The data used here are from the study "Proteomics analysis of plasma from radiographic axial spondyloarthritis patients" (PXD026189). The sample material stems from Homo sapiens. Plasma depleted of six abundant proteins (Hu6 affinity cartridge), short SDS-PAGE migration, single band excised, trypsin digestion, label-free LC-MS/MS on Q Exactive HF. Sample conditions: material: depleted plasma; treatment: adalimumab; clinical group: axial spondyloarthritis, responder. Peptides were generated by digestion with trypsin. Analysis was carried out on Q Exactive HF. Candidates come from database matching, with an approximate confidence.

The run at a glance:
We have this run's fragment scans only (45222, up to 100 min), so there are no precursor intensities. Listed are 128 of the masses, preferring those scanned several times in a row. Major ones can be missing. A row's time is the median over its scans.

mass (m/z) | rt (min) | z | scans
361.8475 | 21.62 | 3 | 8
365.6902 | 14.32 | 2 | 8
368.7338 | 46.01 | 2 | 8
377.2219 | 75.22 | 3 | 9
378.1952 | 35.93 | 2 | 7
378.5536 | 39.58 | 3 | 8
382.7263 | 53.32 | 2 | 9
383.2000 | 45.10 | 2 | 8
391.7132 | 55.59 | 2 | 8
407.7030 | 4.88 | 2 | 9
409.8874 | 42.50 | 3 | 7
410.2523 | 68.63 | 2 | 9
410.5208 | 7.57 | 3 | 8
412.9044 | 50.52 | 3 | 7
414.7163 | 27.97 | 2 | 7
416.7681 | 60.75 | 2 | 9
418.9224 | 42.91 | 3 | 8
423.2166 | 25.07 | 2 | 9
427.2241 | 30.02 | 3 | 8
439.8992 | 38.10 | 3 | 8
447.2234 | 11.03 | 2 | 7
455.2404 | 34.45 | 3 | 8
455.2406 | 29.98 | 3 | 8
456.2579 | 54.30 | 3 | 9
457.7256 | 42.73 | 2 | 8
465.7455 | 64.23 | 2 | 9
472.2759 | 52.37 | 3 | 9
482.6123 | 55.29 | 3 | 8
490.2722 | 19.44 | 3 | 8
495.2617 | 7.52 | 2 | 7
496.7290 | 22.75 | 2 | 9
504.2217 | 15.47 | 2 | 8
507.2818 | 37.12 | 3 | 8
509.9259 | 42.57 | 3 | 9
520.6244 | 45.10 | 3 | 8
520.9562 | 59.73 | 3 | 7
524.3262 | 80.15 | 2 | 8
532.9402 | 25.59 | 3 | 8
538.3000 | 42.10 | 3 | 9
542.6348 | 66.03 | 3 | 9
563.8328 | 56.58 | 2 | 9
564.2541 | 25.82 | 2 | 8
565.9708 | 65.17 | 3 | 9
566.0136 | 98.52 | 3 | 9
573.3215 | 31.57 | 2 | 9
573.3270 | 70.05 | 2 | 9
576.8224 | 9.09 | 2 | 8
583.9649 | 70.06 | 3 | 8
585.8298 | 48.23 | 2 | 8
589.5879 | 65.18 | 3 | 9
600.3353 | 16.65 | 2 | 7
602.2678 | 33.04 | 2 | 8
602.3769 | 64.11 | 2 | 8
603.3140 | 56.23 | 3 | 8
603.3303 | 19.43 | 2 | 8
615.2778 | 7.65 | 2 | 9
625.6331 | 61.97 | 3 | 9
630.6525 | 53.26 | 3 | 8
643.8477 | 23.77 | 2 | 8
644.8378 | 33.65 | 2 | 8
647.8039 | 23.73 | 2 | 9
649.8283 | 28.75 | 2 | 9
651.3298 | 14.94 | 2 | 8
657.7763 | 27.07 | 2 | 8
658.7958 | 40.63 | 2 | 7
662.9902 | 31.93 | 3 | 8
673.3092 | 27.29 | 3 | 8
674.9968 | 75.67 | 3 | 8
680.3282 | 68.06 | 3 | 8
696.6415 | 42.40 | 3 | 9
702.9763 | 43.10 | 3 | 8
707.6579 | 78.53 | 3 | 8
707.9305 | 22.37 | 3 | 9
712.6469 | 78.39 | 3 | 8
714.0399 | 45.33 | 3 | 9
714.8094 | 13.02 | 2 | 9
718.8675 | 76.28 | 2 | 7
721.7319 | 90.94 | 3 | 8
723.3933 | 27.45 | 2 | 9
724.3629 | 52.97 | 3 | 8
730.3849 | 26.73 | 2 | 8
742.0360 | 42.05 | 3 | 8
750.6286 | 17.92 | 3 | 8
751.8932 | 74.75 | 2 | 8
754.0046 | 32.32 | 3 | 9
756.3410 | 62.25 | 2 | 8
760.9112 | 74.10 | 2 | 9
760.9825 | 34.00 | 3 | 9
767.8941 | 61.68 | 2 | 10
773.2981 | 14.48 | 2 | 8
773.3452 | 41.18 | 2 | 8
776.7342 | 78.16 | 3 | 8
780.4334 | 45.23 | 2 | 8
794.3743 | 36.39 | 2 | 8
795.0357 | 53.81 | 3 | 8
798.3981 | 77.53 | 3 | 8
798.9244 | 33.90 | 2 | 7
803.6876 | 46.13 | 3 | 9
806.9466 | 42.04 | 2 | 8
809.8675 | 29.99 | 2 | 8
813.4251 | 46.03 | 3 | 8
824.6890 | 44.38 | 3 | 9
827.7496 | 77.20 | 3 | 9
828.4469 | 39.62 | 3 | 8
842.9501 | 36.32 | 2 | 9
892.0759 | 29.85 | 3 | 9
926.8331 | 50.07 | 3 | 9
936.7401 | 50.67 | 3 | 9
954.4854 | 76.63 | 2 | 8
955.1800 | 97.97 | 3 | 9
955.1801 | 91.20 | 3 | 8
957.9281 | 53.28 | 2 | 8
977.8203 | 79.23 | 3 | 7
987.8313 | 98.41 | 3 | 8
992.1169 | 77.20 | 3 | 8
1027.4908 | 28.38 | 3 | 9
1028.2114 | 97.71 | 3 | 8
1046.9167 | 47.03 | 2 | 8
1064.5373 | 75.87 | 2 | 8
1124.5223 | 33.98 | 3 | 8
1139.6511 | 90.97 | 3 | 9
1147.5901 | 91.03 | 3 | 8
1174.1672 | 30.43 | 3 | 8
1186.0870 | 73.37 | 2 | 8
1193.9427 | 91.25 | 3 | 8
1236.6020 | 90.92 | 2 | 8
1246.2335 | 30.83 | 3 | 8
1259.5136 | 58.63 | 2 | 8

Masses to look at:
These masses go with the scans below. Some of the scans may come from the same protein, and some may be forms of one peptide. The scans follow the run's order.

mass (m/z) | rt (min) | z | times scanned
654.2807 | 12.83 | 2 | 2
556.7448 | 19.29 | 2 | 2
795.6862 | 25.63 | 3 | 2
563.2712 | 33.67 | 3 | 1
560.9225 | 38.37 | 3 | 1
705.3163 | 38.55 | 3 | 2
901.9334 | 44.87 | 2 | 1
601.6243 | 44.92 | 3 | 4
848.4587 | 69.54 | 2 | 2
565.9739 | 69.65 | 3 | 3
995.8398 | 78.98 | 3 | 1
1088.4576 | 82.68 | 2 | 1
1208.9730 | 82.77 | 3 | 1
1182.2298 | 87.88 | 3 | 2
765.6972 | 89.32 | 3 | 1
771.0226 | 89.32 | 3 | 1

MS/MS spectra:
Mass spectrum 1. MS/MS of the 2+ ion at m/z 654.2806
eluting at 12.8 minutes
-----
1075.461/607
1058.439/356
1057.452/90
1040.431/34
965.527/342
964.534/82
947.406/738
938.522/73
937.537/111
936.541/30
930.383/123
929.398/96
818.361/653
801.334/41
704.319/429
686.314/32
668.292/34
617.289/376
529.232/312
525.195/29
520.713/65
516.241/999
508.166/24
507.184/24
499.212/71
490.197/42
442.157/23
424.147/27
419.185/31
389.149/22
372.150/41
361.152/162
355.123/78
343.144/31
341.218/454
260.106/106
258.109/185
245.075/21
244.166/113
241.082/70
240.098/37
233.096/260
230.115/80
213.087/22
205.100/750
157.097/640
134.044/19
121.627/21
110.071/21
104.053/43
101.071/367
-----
Fragment matches: 134.044 -> y1+ +D | 419.185 -> y3+ +RE | 516.241 -> y4+ +P | 617.289 -> y5+ +T | 704.319 -> y6+ +S | 818.361 -> y7+ +N | 947.406 -> y8+ +E | 1075.461 -> y9+ +Q | 233.096 -> b2+ +TM | 361.152 -> b3+ +Q | 490.197 -> b4+ +E | 245.075 -> y2-H2O+ | 499.212 -> y4-NH3+ | 686.314 -> y6-H2O+ | 801.334 -> y7-NH3+ | 929.398 -> y8-H2O+ | 930.383 -> y8-NH3+ | 1057.452 -> y9-H2O+ | 1058.439 -> y9-NH3+ | 529.232 -> y9-H2O++ | 343.144 -> b3-H2O+ | 205.100 -> a2+ | 230.115 -> internal QE-CO | 240.098 -> internal QE-H2O | 258.109 -> internal QE | 260.106 -> internal MQ | 372.150 -> internal QEN | 389.149 -> internal MQE | 101.071 -> imm. Q | 104.053 -> imm. M
Assignment: TMQENSTPRED
Chance of being right: 99%

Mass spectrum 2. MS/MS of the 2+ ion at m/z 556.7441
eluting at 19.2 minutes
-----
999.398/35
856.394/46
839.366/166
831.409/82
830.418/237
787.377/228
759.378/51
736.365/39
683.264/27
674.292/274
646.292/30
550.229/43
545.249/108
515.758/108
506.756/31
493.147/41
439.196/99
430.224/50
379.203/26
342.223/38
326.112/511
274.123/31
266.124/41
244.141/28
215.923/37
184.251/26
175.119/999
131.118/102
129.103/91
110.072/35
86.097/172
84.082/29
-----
Fragment matches: 175.119 -> y1+ +R | 326.112 -> y2+ +C(+47.98) | 439.196 -> y3+ +L | 683.264 -> y5+ +DE | 839.366 -> y6+ +R | 999.398 -> y7+ +C(+57.02) | 274.123 -> b2+ +LC(+57.02) | 430.224 -> b3+ +R | 545.249 -> b4+ +D | 674.292 -> b5+ +E | 787.377 -> b6+ +L | 550.229 -> y4-H2O+ | 759.378 -> a6+ | 86.097 -> imm. L/I
Assignment: LC(+57.02)RDELC(+47.98)R
Chance of being right: 90%

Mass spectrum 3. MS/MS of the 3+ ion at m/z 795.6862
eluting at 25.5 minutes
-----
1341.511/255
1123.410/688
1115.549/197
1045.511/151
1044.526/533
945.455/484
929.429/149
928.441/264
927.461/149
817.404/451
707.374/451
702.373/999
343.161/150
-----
Fragment matches: 702.373 -> y6+ | 817.404 -> y7+ +D | 945.455 -> y8+ +Q | 1044.526 -> y9+ +V | 1115.549 -> y10+ +A | 1123.410 -> b12+ | 1341.511 -> b14+ +FA | 927.461 -> y8-H2O+ | 928.441 -> y8-NH3+ | 343.161 -> internal VQD
Assignment: GMDSC(+57.02)KGDSGGAFAVQDPNDKTK
Chance of being right: 90%

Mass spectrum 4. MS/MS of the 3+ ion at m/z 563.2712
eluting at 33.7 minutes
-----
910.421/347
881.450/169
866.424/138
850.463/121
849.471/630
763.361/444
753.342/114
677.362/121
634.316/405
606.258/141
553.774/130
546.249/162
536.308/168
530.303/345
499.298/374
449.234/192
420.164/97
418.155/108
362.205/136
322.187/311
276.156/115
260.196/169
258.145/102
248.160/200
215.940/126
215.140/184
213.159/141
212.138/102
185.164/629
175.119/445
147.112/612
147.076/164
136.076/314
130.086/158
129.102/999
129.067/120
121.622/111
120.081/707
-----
Fragment matches: 147.112 -> y1+ +K | 248.160 -> y2+ +T | 362.205 -> y3+ +N | 634.316 -> y6+ +GNT | 763.361 -> y7+ +E | 910.421 -> y8+ +F | 129.102 -> y1-H2O+ | 130.086 -> y1-NH3+ | 147.076 -> a2+ | 120.081 -> imm. F
Assignment: SSM(+15.99)VDKIFEGNTNTK as its M+1 isotope
Chance of being right: 90%

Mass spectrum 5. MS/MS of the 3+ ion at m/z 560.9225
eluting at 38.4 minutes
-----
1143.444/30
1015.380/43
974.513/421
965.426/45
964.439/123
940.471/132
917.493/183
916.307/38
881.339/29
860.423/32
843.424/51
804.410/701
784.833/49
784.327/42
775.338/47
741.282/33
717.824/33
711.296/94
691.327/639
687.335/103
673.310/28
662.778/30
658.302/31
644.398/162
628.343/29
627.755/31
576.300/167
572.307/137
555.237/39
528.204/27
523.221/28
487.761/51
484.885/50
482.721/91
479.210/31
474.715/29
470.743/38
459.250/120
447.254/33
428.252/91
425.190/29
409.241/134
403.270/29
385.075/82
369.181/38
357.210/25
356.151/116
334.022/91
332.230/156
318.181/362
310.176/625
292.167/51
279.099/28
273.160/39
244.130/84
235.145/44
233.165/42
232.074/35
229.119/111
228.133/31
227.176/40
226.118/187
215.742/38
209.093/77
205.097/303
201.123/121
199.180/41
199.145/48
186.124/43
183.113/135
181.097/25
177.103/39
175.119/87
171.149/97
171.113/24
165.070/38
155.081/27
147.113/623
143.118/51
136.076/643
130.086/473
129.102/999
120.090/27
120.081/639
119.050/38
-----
Fragment matches: 147.113 -> y1+ +K | 310.176 -> y2+ +Y | 409.241 -> y3+ +V | 572.307 -> y4+ +Y | 687.335 -> y5+ +D | 843.424 -> y7+ +GV | 940.471 -> y8+ +P | 470.743 -> y8++ | 662.778 -> y11++ +AC(+57.02)E(+23.96) | 484.885 -> y12+++ +K | 784.327 -> y13++ +D | 229.119 -> b2+ +LD | 357.210 -> b3+ +K | 428.252 -> b4+ +A | 741.282 -> b6+ +C(+57.02)E(+23.96) | 555.237 -> b10++ | 129.102 -> y1-H2O+ | 130.086 -> y1-NH3+ | 292.167 -> y2-H2O+ | 717.824 -> y12-H2O++ | 775.338 -> y13-H2O++ | 627.755 -> b11-H2O++ | 201.123 -> a2+ | 385.075 -> internal AC(+57.02)E(+23.96) | 136.076 -> imm. Y | 784.833 -> y13++ isotope
Assignment: LDKAC(+57.02)EPGVDYVYK plus an aluminium ion in place of three protons (+23.958 Da), site not determined
Chance of being right: 90%

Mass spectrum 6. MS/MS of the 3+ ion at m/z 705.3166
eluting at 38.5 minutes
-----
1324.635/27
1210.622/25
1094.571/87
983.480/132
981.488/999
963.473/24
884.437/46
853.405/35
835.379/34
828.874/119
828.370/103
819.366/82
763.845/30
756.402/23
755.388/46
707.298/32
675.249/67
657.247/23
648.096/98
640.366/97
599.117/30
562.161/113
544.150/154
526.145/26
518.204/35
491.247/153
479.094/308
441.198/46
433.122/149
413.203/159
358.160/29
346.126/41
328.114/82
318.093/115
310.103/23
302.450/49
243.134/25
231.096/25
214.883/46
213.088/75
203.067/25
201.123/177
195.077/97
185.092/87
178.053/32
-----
Fragment matches: 640.366 -> y5+ | 755.388 -> y6+ +D | 884.437 -> y7+ +E | 981.488 -> y8+ +P | 491.247 -> y8++ | 1094.571 -> y9+ +I | 1324.635 -> y11+ +DD | 763.845 -> y13++ +DS | 828.370 -> y14++ +E | 231.096 -> b2+ +ET | 346.126 -> b3+ +D | 963.473 -> y8-H2O+ | 819.366 -> y14-H2O++ | 213.088 -> b2-H2O+ | 328.114 -> b3-H2O+ | 441.198 -> b4-H2O+ | 203.067 -> internal DS | 243.134 -> internal IE | 318.093 -> internal DSD | 358.160 -> internal DIE | 433.122 -> internal DSDD | 828.874 -> y14++ isotope
Assignment: ETDIEDSDDIPEDTTYKK
Chance of being right: 99%

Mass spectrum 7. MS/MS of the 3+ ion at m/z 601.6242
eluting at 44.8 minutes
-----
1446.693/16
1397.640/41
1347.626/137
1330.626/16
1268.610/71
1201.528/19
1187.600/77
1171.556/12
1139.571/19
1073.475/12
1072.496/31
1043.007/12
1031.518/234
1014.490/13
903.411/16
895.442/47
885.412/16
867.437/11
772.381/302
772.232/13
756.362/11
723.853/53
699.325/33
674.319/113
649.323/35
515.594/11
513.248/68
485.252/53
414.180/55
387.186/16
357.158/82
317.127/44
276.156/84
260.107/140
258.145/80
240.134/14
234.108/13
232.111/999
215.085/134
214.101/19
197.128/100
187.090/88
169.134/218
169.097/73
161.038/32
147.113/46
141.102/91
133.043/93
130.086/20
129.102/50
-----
Fragment matches: 147.113 -> y1+ +K | 276.156 -> y2+ +E | 649.323 -> y5+ +PFE | 1031.518 -> y8+ +PRE | 1187.600 -> y10+ +GV | 1347.626 -> y11+ +C(+57.02) | 674.319 -> y11++ | 1446.693 -> y12+ +V | 723.853 -> y12++ | 772.381 -> y13++ +P | 260.107 -> b2+ +C(+57.02)V | 357.158 -> b3+ +P | 513.248 -> b9++ | 129.102 -> y1-H2O+ | 130.086 -> y1-NH3+ | 258.145 -> y2-H2O+ | 387.186 -> y3-H2O+ | 1014.490 -> y8-NH3+ | 1330.626 -> y11-NH3+ | 133.043 -> a1+ | 232.111 -> a2+ | 169.134 -> internal VP-CO | 197.128 -> internal VP | 317.127 -> internal VC(+57.02)G | 414.180 -> internal PVC(+57.02)G | 756.362 -> internal PREPFE
Assignment: C(+57.02)VPVC(+57.02)GVPREPFEEK
Chance of being right: 99%

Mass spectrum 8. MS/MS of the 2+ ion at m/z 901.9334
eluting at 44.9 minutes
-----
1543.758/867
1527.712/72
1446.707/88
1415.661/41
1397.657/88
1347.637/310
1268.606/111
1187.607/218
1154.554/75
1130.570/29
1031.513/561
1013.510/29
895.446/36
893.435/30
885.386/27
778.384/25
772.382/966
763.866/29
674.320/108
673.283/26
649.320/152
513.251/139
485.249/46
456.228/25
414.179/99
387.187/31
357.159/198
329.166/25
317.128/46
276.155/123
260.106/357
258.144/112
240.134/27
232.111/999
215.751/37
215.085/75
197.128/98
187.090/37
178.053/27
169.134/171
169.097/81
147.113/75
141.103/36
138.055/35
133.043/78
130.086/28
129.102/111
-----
The same neutral mass as scan 7, at another charge and at about the same time. The peaks in common include that scan's y2+, y5+, y8+, y10+, y11+, y11++, y12+ and y13++.
Fragment matches: 147.113 -> y1+ +K | 276.155 -> y2+ +E | 649.320 -> y5+ +PFE | 1031.513 -> y8+ +PRE | 1187.607 -> y10+ +GV | 1347.637 -> y11+ +C(+57.02) | 674.320 -> y11++ | 1446.707 -> y12+ +V | 1543.758 -> y13+ +P | 772.382 -> y13++ | 260.106 -> b2+ +C(+57.02)V | 357.159 -> b3+ +P | 456.228 -> b4+ +V | 673.283 -> b6+ +C(+57.02)G | 513.251 -> b9++ +VPR | 1154.554 -> b10+ +E | 1527.712 -> b13+ +PFE | 129.102 -> y1-H2O+ | 130.086 -> y1-NH3+ | 258.144 -> y2-H2O+ | 387.187 -> y3-H2O+ | 1013.510 -> y8-H2O+ | 763.866 -> y13-NH3++ | 133.043 -> a1+ | 232.111 -> a2+ | 329.166 -> a3+ | 169.134 -> internal VP-CO | 197.128 -> internal VP | 317.128 -> internal VC(+57.02)G | 414.179 -> internal PVC(+57.02)G
Assignment: C(+57.02)VPVC(+57.02)GVPREPFEEK
Chance of being right: 99%

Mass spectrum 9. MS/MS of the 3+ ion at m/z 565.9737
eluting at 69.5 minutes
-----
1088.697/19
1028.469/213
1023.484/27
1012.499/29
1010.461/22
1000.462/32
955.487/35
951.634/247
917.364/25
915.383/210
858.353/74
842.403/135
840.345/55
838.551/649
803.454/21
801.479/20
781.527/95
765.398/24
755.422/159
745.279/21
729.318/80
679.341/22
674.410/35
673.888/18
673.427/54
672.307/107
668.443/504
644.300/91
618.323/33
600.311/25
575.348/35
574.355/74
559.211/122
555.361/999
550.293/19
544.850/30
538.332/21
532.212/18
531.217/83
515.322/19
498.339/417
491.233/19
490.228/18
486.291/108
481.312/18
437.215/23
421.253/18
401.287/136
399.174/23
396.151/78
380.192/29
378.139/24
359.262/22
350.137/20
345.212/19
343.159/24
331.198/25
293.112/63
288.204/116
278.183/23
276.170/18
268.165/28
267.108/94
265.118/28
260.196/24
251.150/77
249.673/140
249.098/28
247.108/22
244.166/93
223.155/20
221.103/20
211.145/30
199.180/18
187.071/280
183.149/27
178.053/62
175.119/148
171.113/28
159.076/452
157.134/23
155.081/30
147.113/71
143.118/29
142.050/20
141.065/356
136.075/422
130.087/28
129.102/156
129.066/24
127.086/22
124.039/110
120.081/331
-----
Fragment matches: 175.119 -> y1+ +R | 288.204 -> y2+ +I | 401.287 -> y3+ +I | 498.339 -> y4+ +P | 249.673 -> y4++ | 555.361 -> y5+ +G | 278.183 -> y5++ | 668.443 -> y6+ +L | 781.527 -> y7+ +I | 838.551 -> y8+ +G | 951.634 -> y9+ +L | 1088.697 -> y10+ +H | 544.850 -> y10++ | 673.888 -> y12++ +EE | 755.422 -> y13++ +Y | 187.071 -> b2+ +GE | 350.137 -> b3+ +Y | 745.279 -> b6+ +EEH | 915.383 -> b8+ +LG | 1028.469 -> b9+ +I | 481.312 -> y4-NH3+ | 538.332 -> y5-NH3+ | 840.345 -> b7-H2O+ | 1010.461 -> b9-H2O+ | 159.076 -> a2+ | 127.086 -> internal GP-CO | 143.118 -> internal LG-CO | 155.081 -> internal GP | 171.113 -> internal LG | 183.149 -> internal PI-CO | 211.145 -> internal PI | 223.155 -> internal HL-CO | 249.098 -> internal EH-H2O | 251.150 -> internal HL | 265.118 -> internal EY-CO | 267.108 -> internal EH | 268.165 -> internal LGP | 293.112 -> internal EY | 378.139 -> internal EEH-H2O | 380.192 -> internal EHL | 396.151 -> internal EEH | 421.253 -> internal HLGI | 437.215 -> internal EHLG | 559.211 -> internal YEEH | 136.075 -> imm. Y
Assignment: GEYEEHLGILGPIIR
Chance of being right: 99%
Further peaks fit a co-eluting peptide: KFPSGTFEQVSQLVK (3+, m/z 565.64): 147.113 -> y1+ | 276.170 -> b2+ | 574.355 -> y5+ | 618.323 -> b6+ | 673.427 -> y6+ | 801.479 -> y7+

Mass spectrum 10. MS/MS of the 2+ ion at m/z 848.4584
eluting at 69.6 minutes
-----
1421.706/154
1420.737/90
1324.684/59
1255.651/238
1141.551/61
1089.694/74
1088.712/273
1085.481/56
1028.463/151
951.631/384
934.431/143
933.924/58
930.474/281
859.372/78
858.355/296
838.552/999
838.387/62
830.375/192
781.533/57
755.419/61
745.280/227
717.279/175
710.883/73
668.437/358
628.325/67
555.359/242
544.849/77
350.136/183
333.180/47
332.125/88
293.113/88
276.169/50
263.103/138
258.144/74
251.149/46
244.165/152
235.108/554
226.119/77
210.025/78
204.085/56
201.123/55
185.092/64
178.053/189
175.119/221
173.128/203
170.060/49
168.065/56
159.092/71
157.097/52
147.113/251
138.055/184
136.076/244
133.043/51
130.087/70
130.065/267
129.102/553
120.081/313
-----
The same neutral mass as scan 9, at another charge and at about the same time. The peaks in common include that scan's y5+, y6+, y7+, y8+, y9+, y10+, y10++ and y13++.
Fragment matches: 175.119 -> y1+ +R | 555.359 -> y5+ | 668.437 -> y6+ +L | 781.533 -> y7+ +I | 838.552 -> y8+ +G | 951.631 -> y9+ +L | 1088.712 -> y10+ +H | 544.849 -> y10++ | 755.419 -> y13++ +YEE | 350.136 -> b3+ +GEY | 745.280 -> b6+ +EEH | 858.355 -> b7+ +L | 1028.463 -> b9+ +GI | 1141.551 -> b10+ +L | 332.125 -> b3-H2O+ | 717.279 -> a6+ | 251.149 -> internal HL | 293.113 -> internal EY | 136.076 -> imm. Y
Assignment: GEYEEHLGILGPIIR
Chance of being right: 99%

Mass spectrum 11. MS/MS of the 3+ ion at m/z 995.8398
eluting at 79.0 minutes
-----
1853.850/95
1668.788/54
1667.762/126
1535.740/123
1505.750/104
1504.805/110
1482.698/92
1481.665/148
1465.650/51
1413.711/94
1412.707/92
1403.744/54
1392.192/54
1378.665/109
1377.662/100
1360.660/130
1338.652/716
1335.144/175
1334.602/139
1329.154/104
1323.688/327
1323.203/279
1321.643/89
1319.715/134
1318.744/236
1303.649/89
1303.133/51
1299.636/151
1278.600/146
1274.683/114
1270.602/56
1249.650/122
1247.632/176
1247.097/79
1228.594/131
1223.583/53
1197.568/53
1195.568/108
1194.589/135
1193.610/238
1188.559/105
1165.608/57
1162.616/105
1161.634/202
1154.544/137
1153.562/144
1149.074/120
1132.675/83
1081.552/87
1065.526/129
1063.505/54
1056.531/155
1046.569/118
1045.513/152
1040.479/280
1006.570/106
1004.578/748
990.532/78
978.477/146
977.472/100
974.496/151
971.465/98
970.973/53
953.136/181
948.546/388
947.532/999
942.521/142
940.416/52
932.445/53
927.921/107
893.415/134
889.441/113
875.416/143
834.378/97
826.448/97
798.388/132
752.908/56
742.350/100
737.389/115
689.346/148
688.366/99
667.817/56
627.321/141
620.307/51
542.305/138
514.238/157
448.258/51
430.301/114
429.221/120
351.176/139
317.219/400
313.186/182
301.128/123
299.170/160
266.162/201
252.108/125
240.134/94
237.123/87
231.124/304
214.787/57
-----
Fragment matches: 317.219 -> y3+ +IGK | 430.301 -> y4+ +I | 1004.578 -> y9+ | 1132.675 -> y10+ +K | 1318.744 -> y12+ +GE | 1504.805 -> y13+ +W | 752.908 -> y13++ | 826.448 -> y14++ +F | 970.973 -> y17++ +SSD | 1149.074 -> y20++ +WGL | 1360.660 -> y23++ +YLM(+15.99) | 953.136 -> y24+++ +H | 266.162 -> b2+ +KH | 429.221 -> b3+ +Y | 542.305 -> b4+ +L | 689.346 -> b5+ +M(+15.99) | 875.416 -> b6+ +W | 932.445 -> b7+ +G | 1045.513 -> b8+ +L | 1334.602 -> b11+ +SSD | 667.817 -> b11++ | 1481.665 -> b12+ +F | 1667.762 -> b13+ +W | 834.378 -> b13++ | 1853.850 -> b15+ +GE | 1153.562 -> b19++ | 1278.600 -> b21++ +SY | 1335.144 -> b22++ +I | 1188.559 -> b20-NH3++ | 974.496 -> p-CH4SO+++ | 688.366 -> internal PNLSYI
Assignment: KHYLM(+15.99)WGLSSDFWGEKPNLSYIIGK
Chance of being right: 99%

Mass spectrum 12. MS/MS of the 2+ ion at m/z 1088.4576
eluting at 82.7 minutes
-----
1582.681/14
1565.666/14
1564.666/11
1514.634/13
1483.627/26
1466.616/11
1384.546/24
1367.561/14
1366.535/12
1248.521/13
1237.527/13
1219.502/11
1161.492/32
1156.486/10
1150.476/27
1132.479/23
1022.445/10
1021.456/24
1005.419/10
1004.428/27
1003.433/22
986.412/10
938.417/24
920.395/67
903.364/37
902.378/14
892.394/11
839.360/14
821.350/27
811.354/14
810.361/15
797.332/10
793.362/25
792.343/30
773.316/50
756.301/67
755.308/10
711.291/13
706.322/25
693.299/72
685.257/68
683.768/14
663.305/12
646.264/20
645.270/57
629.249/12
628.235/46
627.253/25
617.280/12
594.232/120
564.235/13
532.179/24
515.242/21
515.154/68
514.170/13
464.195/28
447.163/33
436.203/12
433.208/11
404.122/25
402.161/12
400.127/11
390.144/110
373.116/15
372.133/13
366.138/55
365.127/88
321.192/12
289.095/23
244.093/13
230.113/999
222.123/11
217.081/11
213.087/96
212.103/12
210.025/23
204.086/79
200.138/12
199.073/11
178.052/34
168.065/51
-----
Fragment matches: 230.113 -> y2+ +PN | 390.144 -> y3+ +C(+57.02) | 447.163 -> y4+ +G | 594.232 -> y5+ +F | 693.299 -> y6+ +V | 289.095 -> b2+ +QC(+57.02) | 532.179 -> b4+ +QD | 645.270 -> b5+ +L | 773.316 -> b7+ +GA | 920.395 -> b8+ +F | 1150.476 -> b10+ +TE | 1237.527 -> b11+ +S | 1384.546 -> b12+ +M(+15.99) | 1483.627 -> b13+ +V | 1582.681 -> b14+ +V | 212.103 -> y2-H2O+ | 213.087 -> y2-NH3+ | 372.133 -> y3-H2O+ | 373.116 -> y3-NH3+ | 1514.634 -> y14-NH3+ | 400.127 -> b3-NH3+ | 514.170 -> b4-H2O+ | 515.154 -> b4-NH3+ | 627.253 -> b5-H2O+ | 628.235 -> b5-NH3+ | 685.257 -> b6-NH3+ | 755.308 -> b7-H2O+ | 756.301 -> b7-NH3+ | 902.378 -> b8-H2O+ | 903.364 -> b8-NH3+ | 1003.433 -> b9-H2O+ | 1132.479 -> b10-H2O+ | 1219.502 -> b11-H2O+ | 1366.535 -> b12-H2O+ | 1564.666 -> b14-H2O+ | 1565.666 -> b14-NH3+ | 892.394 -> a8+ | 217.081 -> internal ES | 244.093 -> internal QD | 365.127 -> internal FGC(+57.02) | 404.122 -> internal C(+57.02)QD | 433.208 -> internal SM(+15.99)VV | 464.195 -> internal VFGC(+57.02) | 1004.428 -> b9-H2O+ isotope
Assignment: QC(+57.02)QDLGAFTESM(+15.99)VVFGC(+57.02)PN
Chance of being right: 99%

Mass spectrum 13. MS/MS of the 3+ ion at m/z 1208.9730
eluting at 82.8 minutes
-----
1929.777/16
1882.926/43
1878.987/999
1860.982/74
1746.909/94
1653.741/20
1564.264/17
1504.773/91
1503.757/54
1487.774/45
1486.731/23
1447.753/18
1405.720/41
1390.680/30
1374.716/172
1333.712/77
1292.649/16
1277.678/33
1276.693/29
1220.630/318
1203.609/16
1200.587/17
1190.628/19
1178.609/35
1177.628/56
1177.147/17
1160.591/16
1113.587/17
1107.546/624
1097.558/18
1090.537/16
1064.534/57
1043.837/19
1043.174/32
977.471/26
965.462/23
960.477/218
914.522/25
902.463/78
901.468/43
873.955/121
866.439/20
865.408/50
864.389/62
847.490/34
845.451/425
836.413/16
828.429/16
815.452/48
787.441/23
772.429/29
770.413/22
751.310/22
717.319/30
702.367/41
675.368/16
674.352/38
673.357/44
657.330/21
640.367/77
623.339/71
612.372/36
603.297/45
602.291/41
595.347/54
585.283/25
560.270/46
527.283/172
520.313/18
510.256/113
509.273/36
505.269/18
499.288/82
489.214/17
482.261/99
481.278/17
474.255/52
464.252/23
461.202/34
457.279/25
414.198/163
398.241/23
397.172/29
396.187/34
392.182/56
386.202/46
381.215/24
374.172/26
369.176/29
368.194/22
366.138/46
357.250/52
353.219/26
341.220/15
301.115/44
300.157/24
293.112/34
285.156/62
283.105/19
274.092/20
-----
Fragment matches: nothing assigned
Assignment: no reliable match

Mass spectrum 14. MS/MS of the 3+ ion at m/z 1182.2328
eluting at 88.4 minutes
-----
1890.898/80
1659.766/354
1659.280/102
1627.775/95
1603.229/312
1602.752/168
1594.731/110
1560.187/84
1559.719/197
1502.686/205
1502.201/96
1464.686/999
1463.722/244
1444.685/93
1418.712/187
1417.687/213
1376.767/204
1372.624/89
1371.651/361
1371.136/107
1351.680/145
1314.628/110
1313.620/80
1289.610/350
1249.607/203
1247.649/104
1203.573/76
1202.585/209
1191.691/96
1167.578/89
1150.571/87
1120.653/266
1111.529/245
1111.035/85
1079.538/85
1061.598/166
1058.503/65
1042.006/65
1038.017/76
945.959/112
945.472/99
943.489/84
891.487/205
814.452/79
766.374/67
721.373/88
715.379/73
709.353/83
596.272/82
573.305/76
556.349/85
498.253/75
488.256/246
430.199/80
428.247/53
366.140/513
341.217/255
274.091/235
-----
Fragment matches: 488.256 -> y4+ | 715.379 -> y6+ +QV | 814.452 -> y7+ +V | 943.489 -> y8+ +E | 1058.503 -> y9+ +D | 1202.585 -> y11+ +GS | 1289.610 -> y12+ +S | 1417.687 -> y13+ +K | 709.353 -> y13++ | 945.472 -> y17++ | 1111.035 -> y20++ +M(+15.99)AI | 1167.578 -> y21++ +I | 1313.620 -> y23++ +EY | 1371.136 -> y24++ +D | 1444.685 -> y25++ +F | 1502.201 -> y26++ +D | 1602.752 -> y28++ +SN | 1659.280 -> y29++ +L | 341.217 -> b3+ +VQL | 428.247 -> b4+ +S
Assignment: VQLSNDFDEYIM(+15.99)AIEQ(+0.98)TIKSGSDEVQVGQQR
Chance of being right: 90%

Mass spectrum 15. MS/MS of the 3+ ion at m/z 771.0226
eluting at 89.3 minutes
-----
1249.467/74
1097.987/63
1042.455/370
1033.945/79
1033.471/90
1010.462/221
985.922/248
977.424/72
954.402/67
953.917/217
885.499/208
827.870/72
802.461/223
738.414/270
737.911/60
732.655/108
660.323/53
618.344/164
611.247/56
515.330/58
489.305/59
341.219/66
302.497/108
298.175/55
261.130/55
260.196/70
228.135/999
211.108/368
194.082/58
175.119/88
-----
Fragment matches: 260.196 -> y2+ +IK | 489.305 -> y4+ +QT | 618.344 -> y5+ +E | 802.461 -> y7+ +AI | 827.870 -> y13++ | 985.922 -> y16++ +SND | 1042.455 -> y17++ +L | 228.135 -> b2+ +VQ | 341.219 -> b3+ +L | 1249.467 -> b10+ | 885.499 -> y8-CH4SO+ | 953.917 -> y16-CH4SO++ | 977.424 -> y16-NH3++ | 1010.462 -> y17-CH4SO++ | 1033.471 -> y17-H2O++ | 1033.945 -> y17-NH3++ | 1097.987 -> y18-NH3++ | 211.108 -> b2-NH3+
Assignment: VQLSNDFDEYIM(+15.99)AIEQTIK with a potassium ion in place of a proton (+37.956 Da); the site is not settled
Chance of being right: 40%

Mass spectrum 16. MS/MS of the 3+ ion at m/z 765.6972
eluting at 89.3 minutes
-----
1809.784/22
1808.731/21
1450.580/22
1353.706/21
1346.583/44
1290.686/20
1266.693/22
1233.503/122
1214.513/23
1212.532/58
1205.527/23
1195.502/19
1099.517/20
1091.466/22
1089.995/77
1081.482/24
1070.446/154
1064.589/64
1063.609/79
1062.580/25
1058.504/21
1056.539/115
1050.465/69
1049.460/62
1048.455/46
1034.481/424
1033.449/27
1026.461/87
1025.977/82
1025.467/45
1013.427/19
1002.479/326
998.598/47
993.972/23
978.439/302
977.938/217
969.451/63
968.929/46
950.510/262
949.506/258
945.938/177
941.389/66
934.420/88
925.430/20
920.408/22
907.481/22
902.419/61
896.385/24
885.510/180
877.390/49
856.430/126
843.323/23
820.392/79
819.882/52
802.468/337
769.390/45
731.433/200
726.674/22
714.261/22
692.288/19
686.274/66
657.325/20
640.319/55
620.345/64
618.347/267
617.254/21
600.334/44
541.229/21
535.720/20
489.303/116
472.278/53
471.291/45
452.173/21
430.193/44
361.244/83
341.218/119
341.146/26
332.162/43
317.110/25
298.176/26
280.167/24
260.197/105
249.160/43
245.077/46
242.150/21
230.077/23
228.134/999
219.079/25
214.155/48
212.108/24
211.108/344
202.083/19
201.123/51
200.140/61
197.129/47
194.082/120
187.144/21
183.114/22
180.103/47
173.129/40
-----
Compared with scan 14, the neutral mass is about 1249.61 Da lighter. The peaks in common include that scan's b3+. Shifted by that mass, divided by the ion's charge: that scan's y25++ to 819.882 (y13++ here), y26++ to 877.390 (y14++ here), y28++ to 977.938 (y16++ here), y29++ to 1034.481 (y17++ here).
Fragment matches: 260.197 -> y2+ +IK | 361.244 -> y3+ +T | 489.303 -> y4+ +Q | 618.347 -> y5+ +E | 731.433 -> y6+ +I | 802.468 -> y7+ +A | 949.506 -> y8+ +M(+15.99) | 1062.580 -> y9+ +I | 819.882 -> y13++ | 877.390 -> y14++ +D | 934.420 -> y15++ +N | 977.938 -> y16++ +S | 1034.481 -> y17++ +L | 228.134 -> b2+ +VQ | 341.218 -> b3+ +L | 657.325 -> b6+ +SND | 941.389 -> b8+ +FD(+21.98) | 1070.446 -> b9+ +E | 1233.503 -> b10+ +Y | 1346.583 -> b11+ +I | 471.291 -> y4-H2O+ | 472.278 -> y4-NH3+ | 600.334 -> y5-H2O+ | 885.510 -> y8-CH4SO+ | 1290.686 -> y11-CH4SO+ | 902.419 -> y15-CH4SO++ | 925.430 -> y15-H2O++ | 945.938 -> y16-CH4SO++ | 968.929 -> y16-H2O++ | 1002.479 -> y17-CH4SO++ | 1025.467 -> y17-H2O++ | 1025.977 -> y17-NH3++ | 1089.995 -> y18-NH3++ | 211.108 -> b2-NH3+ | 200.140 -> a2+ | 173.129 -> internal LS-CO | 183.114 -> internal LS-H2O | 201.123 -> internal LS | 202.083 -> internal SN | 214.155 -> internal QL-CO | 219.079 -> internal M(+15.99)A | 230.077 -> internal ND | 242.150 -> internal QL | 317.110 -> internal SND | 332.162 -> internal IM(+15.99)A | 430.193 -> internal LSND | 950.510 -> y8+ isotope | 978.439 -> y16++ isotope
Assignment: VQLSNDFDEYIM(+15.99)AIEQTIK, carrying a sodium ion in place of a proton (+21.982 Da) at an undetermined site
Chance of being right: 90%

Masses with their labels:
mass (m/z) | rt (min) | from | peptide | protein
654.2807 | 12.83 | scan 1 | TMQENSTPRED | C1S
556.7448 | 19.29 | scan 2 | LC(+57.02)RDELC(+47.98)R | C3
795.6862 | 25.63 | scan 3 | GMDSC(+57.02)KGDSGGAFAVQDPNDKTK | C1S
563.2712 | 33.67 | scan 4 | SSM(+15.99)VDKIFEGNTNTK as its M+1 isotope | F5
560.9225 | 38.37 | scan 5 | LDKAC(+57.02)EPGVDYVYK, carrying an aluminium ion in place of three protons (+23.958 Da) at an undetermined site | C3
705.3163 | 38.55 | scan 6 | ETDIEDSDDIPEDTTYKK | F5
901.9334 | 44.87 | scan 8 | C(+57.02)VPVC(+57.02)GVPREPFEEK | C1S
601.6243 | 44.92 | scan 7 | C(+57.02)VPVC(+57.02)GVPREPFEEK | C1S
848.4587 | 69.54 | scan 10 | GEYEEHLGILGPIIR | F5
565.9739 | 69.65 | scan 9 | GEYEEHLGILGPIIR | F5
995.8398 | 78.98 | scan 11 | KHYLM(+15.99)WGLSSDFWGEKPNLSYIIGK | C3
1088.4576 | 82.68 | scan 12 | QC(+57.02)QDLGAFTESM(+15.99)VVFGC(+57.02)PN | C3
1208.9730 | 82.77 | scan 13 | unlabelled | -
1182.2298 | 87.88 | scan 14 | VQLSNDFDEYIM(+15.99)AIEQ(+0.98)TIKSGSDEVQVGQQR | C3
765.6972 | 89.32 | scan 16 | VQLSNDFDEYIM(+15.99)AIEQTIK + a sodium ion in place of a proton (+21.982 Da) (site open) | C3
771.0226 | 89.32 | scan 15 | VQLSNDFDEYIM(+15.99)AIEQTIK, carrying a potassium ion in place of a proton (+37.956 Da) at an undetermined site (only a guess) | C3, if the peptide is right

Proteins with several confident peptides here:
- Scans 1, 3, 7 and 8: 3 peptides of Complement C1s subcomponent (C1S, P09871). These scans cover residues 421-435, 624-646 and 678-688 of its 688 residues.
- Scans 2, 5, 11, 12, 14 and 16: 6 peptides of Complement C3 (C3, P01024). These scans cover residues 1505-1512, 1533-1546, 1552-1582, 1600-1624 and 1645-1663 of its 1663 residues. Scan 15 may belong here too.
- Scans 4, 6, 9 and 10: 3 peptides of Coagulation factor V (F5, P12259). These scans cover residues 1600-1617, 1635-1649 and 2171-2185 of its 2224 residues.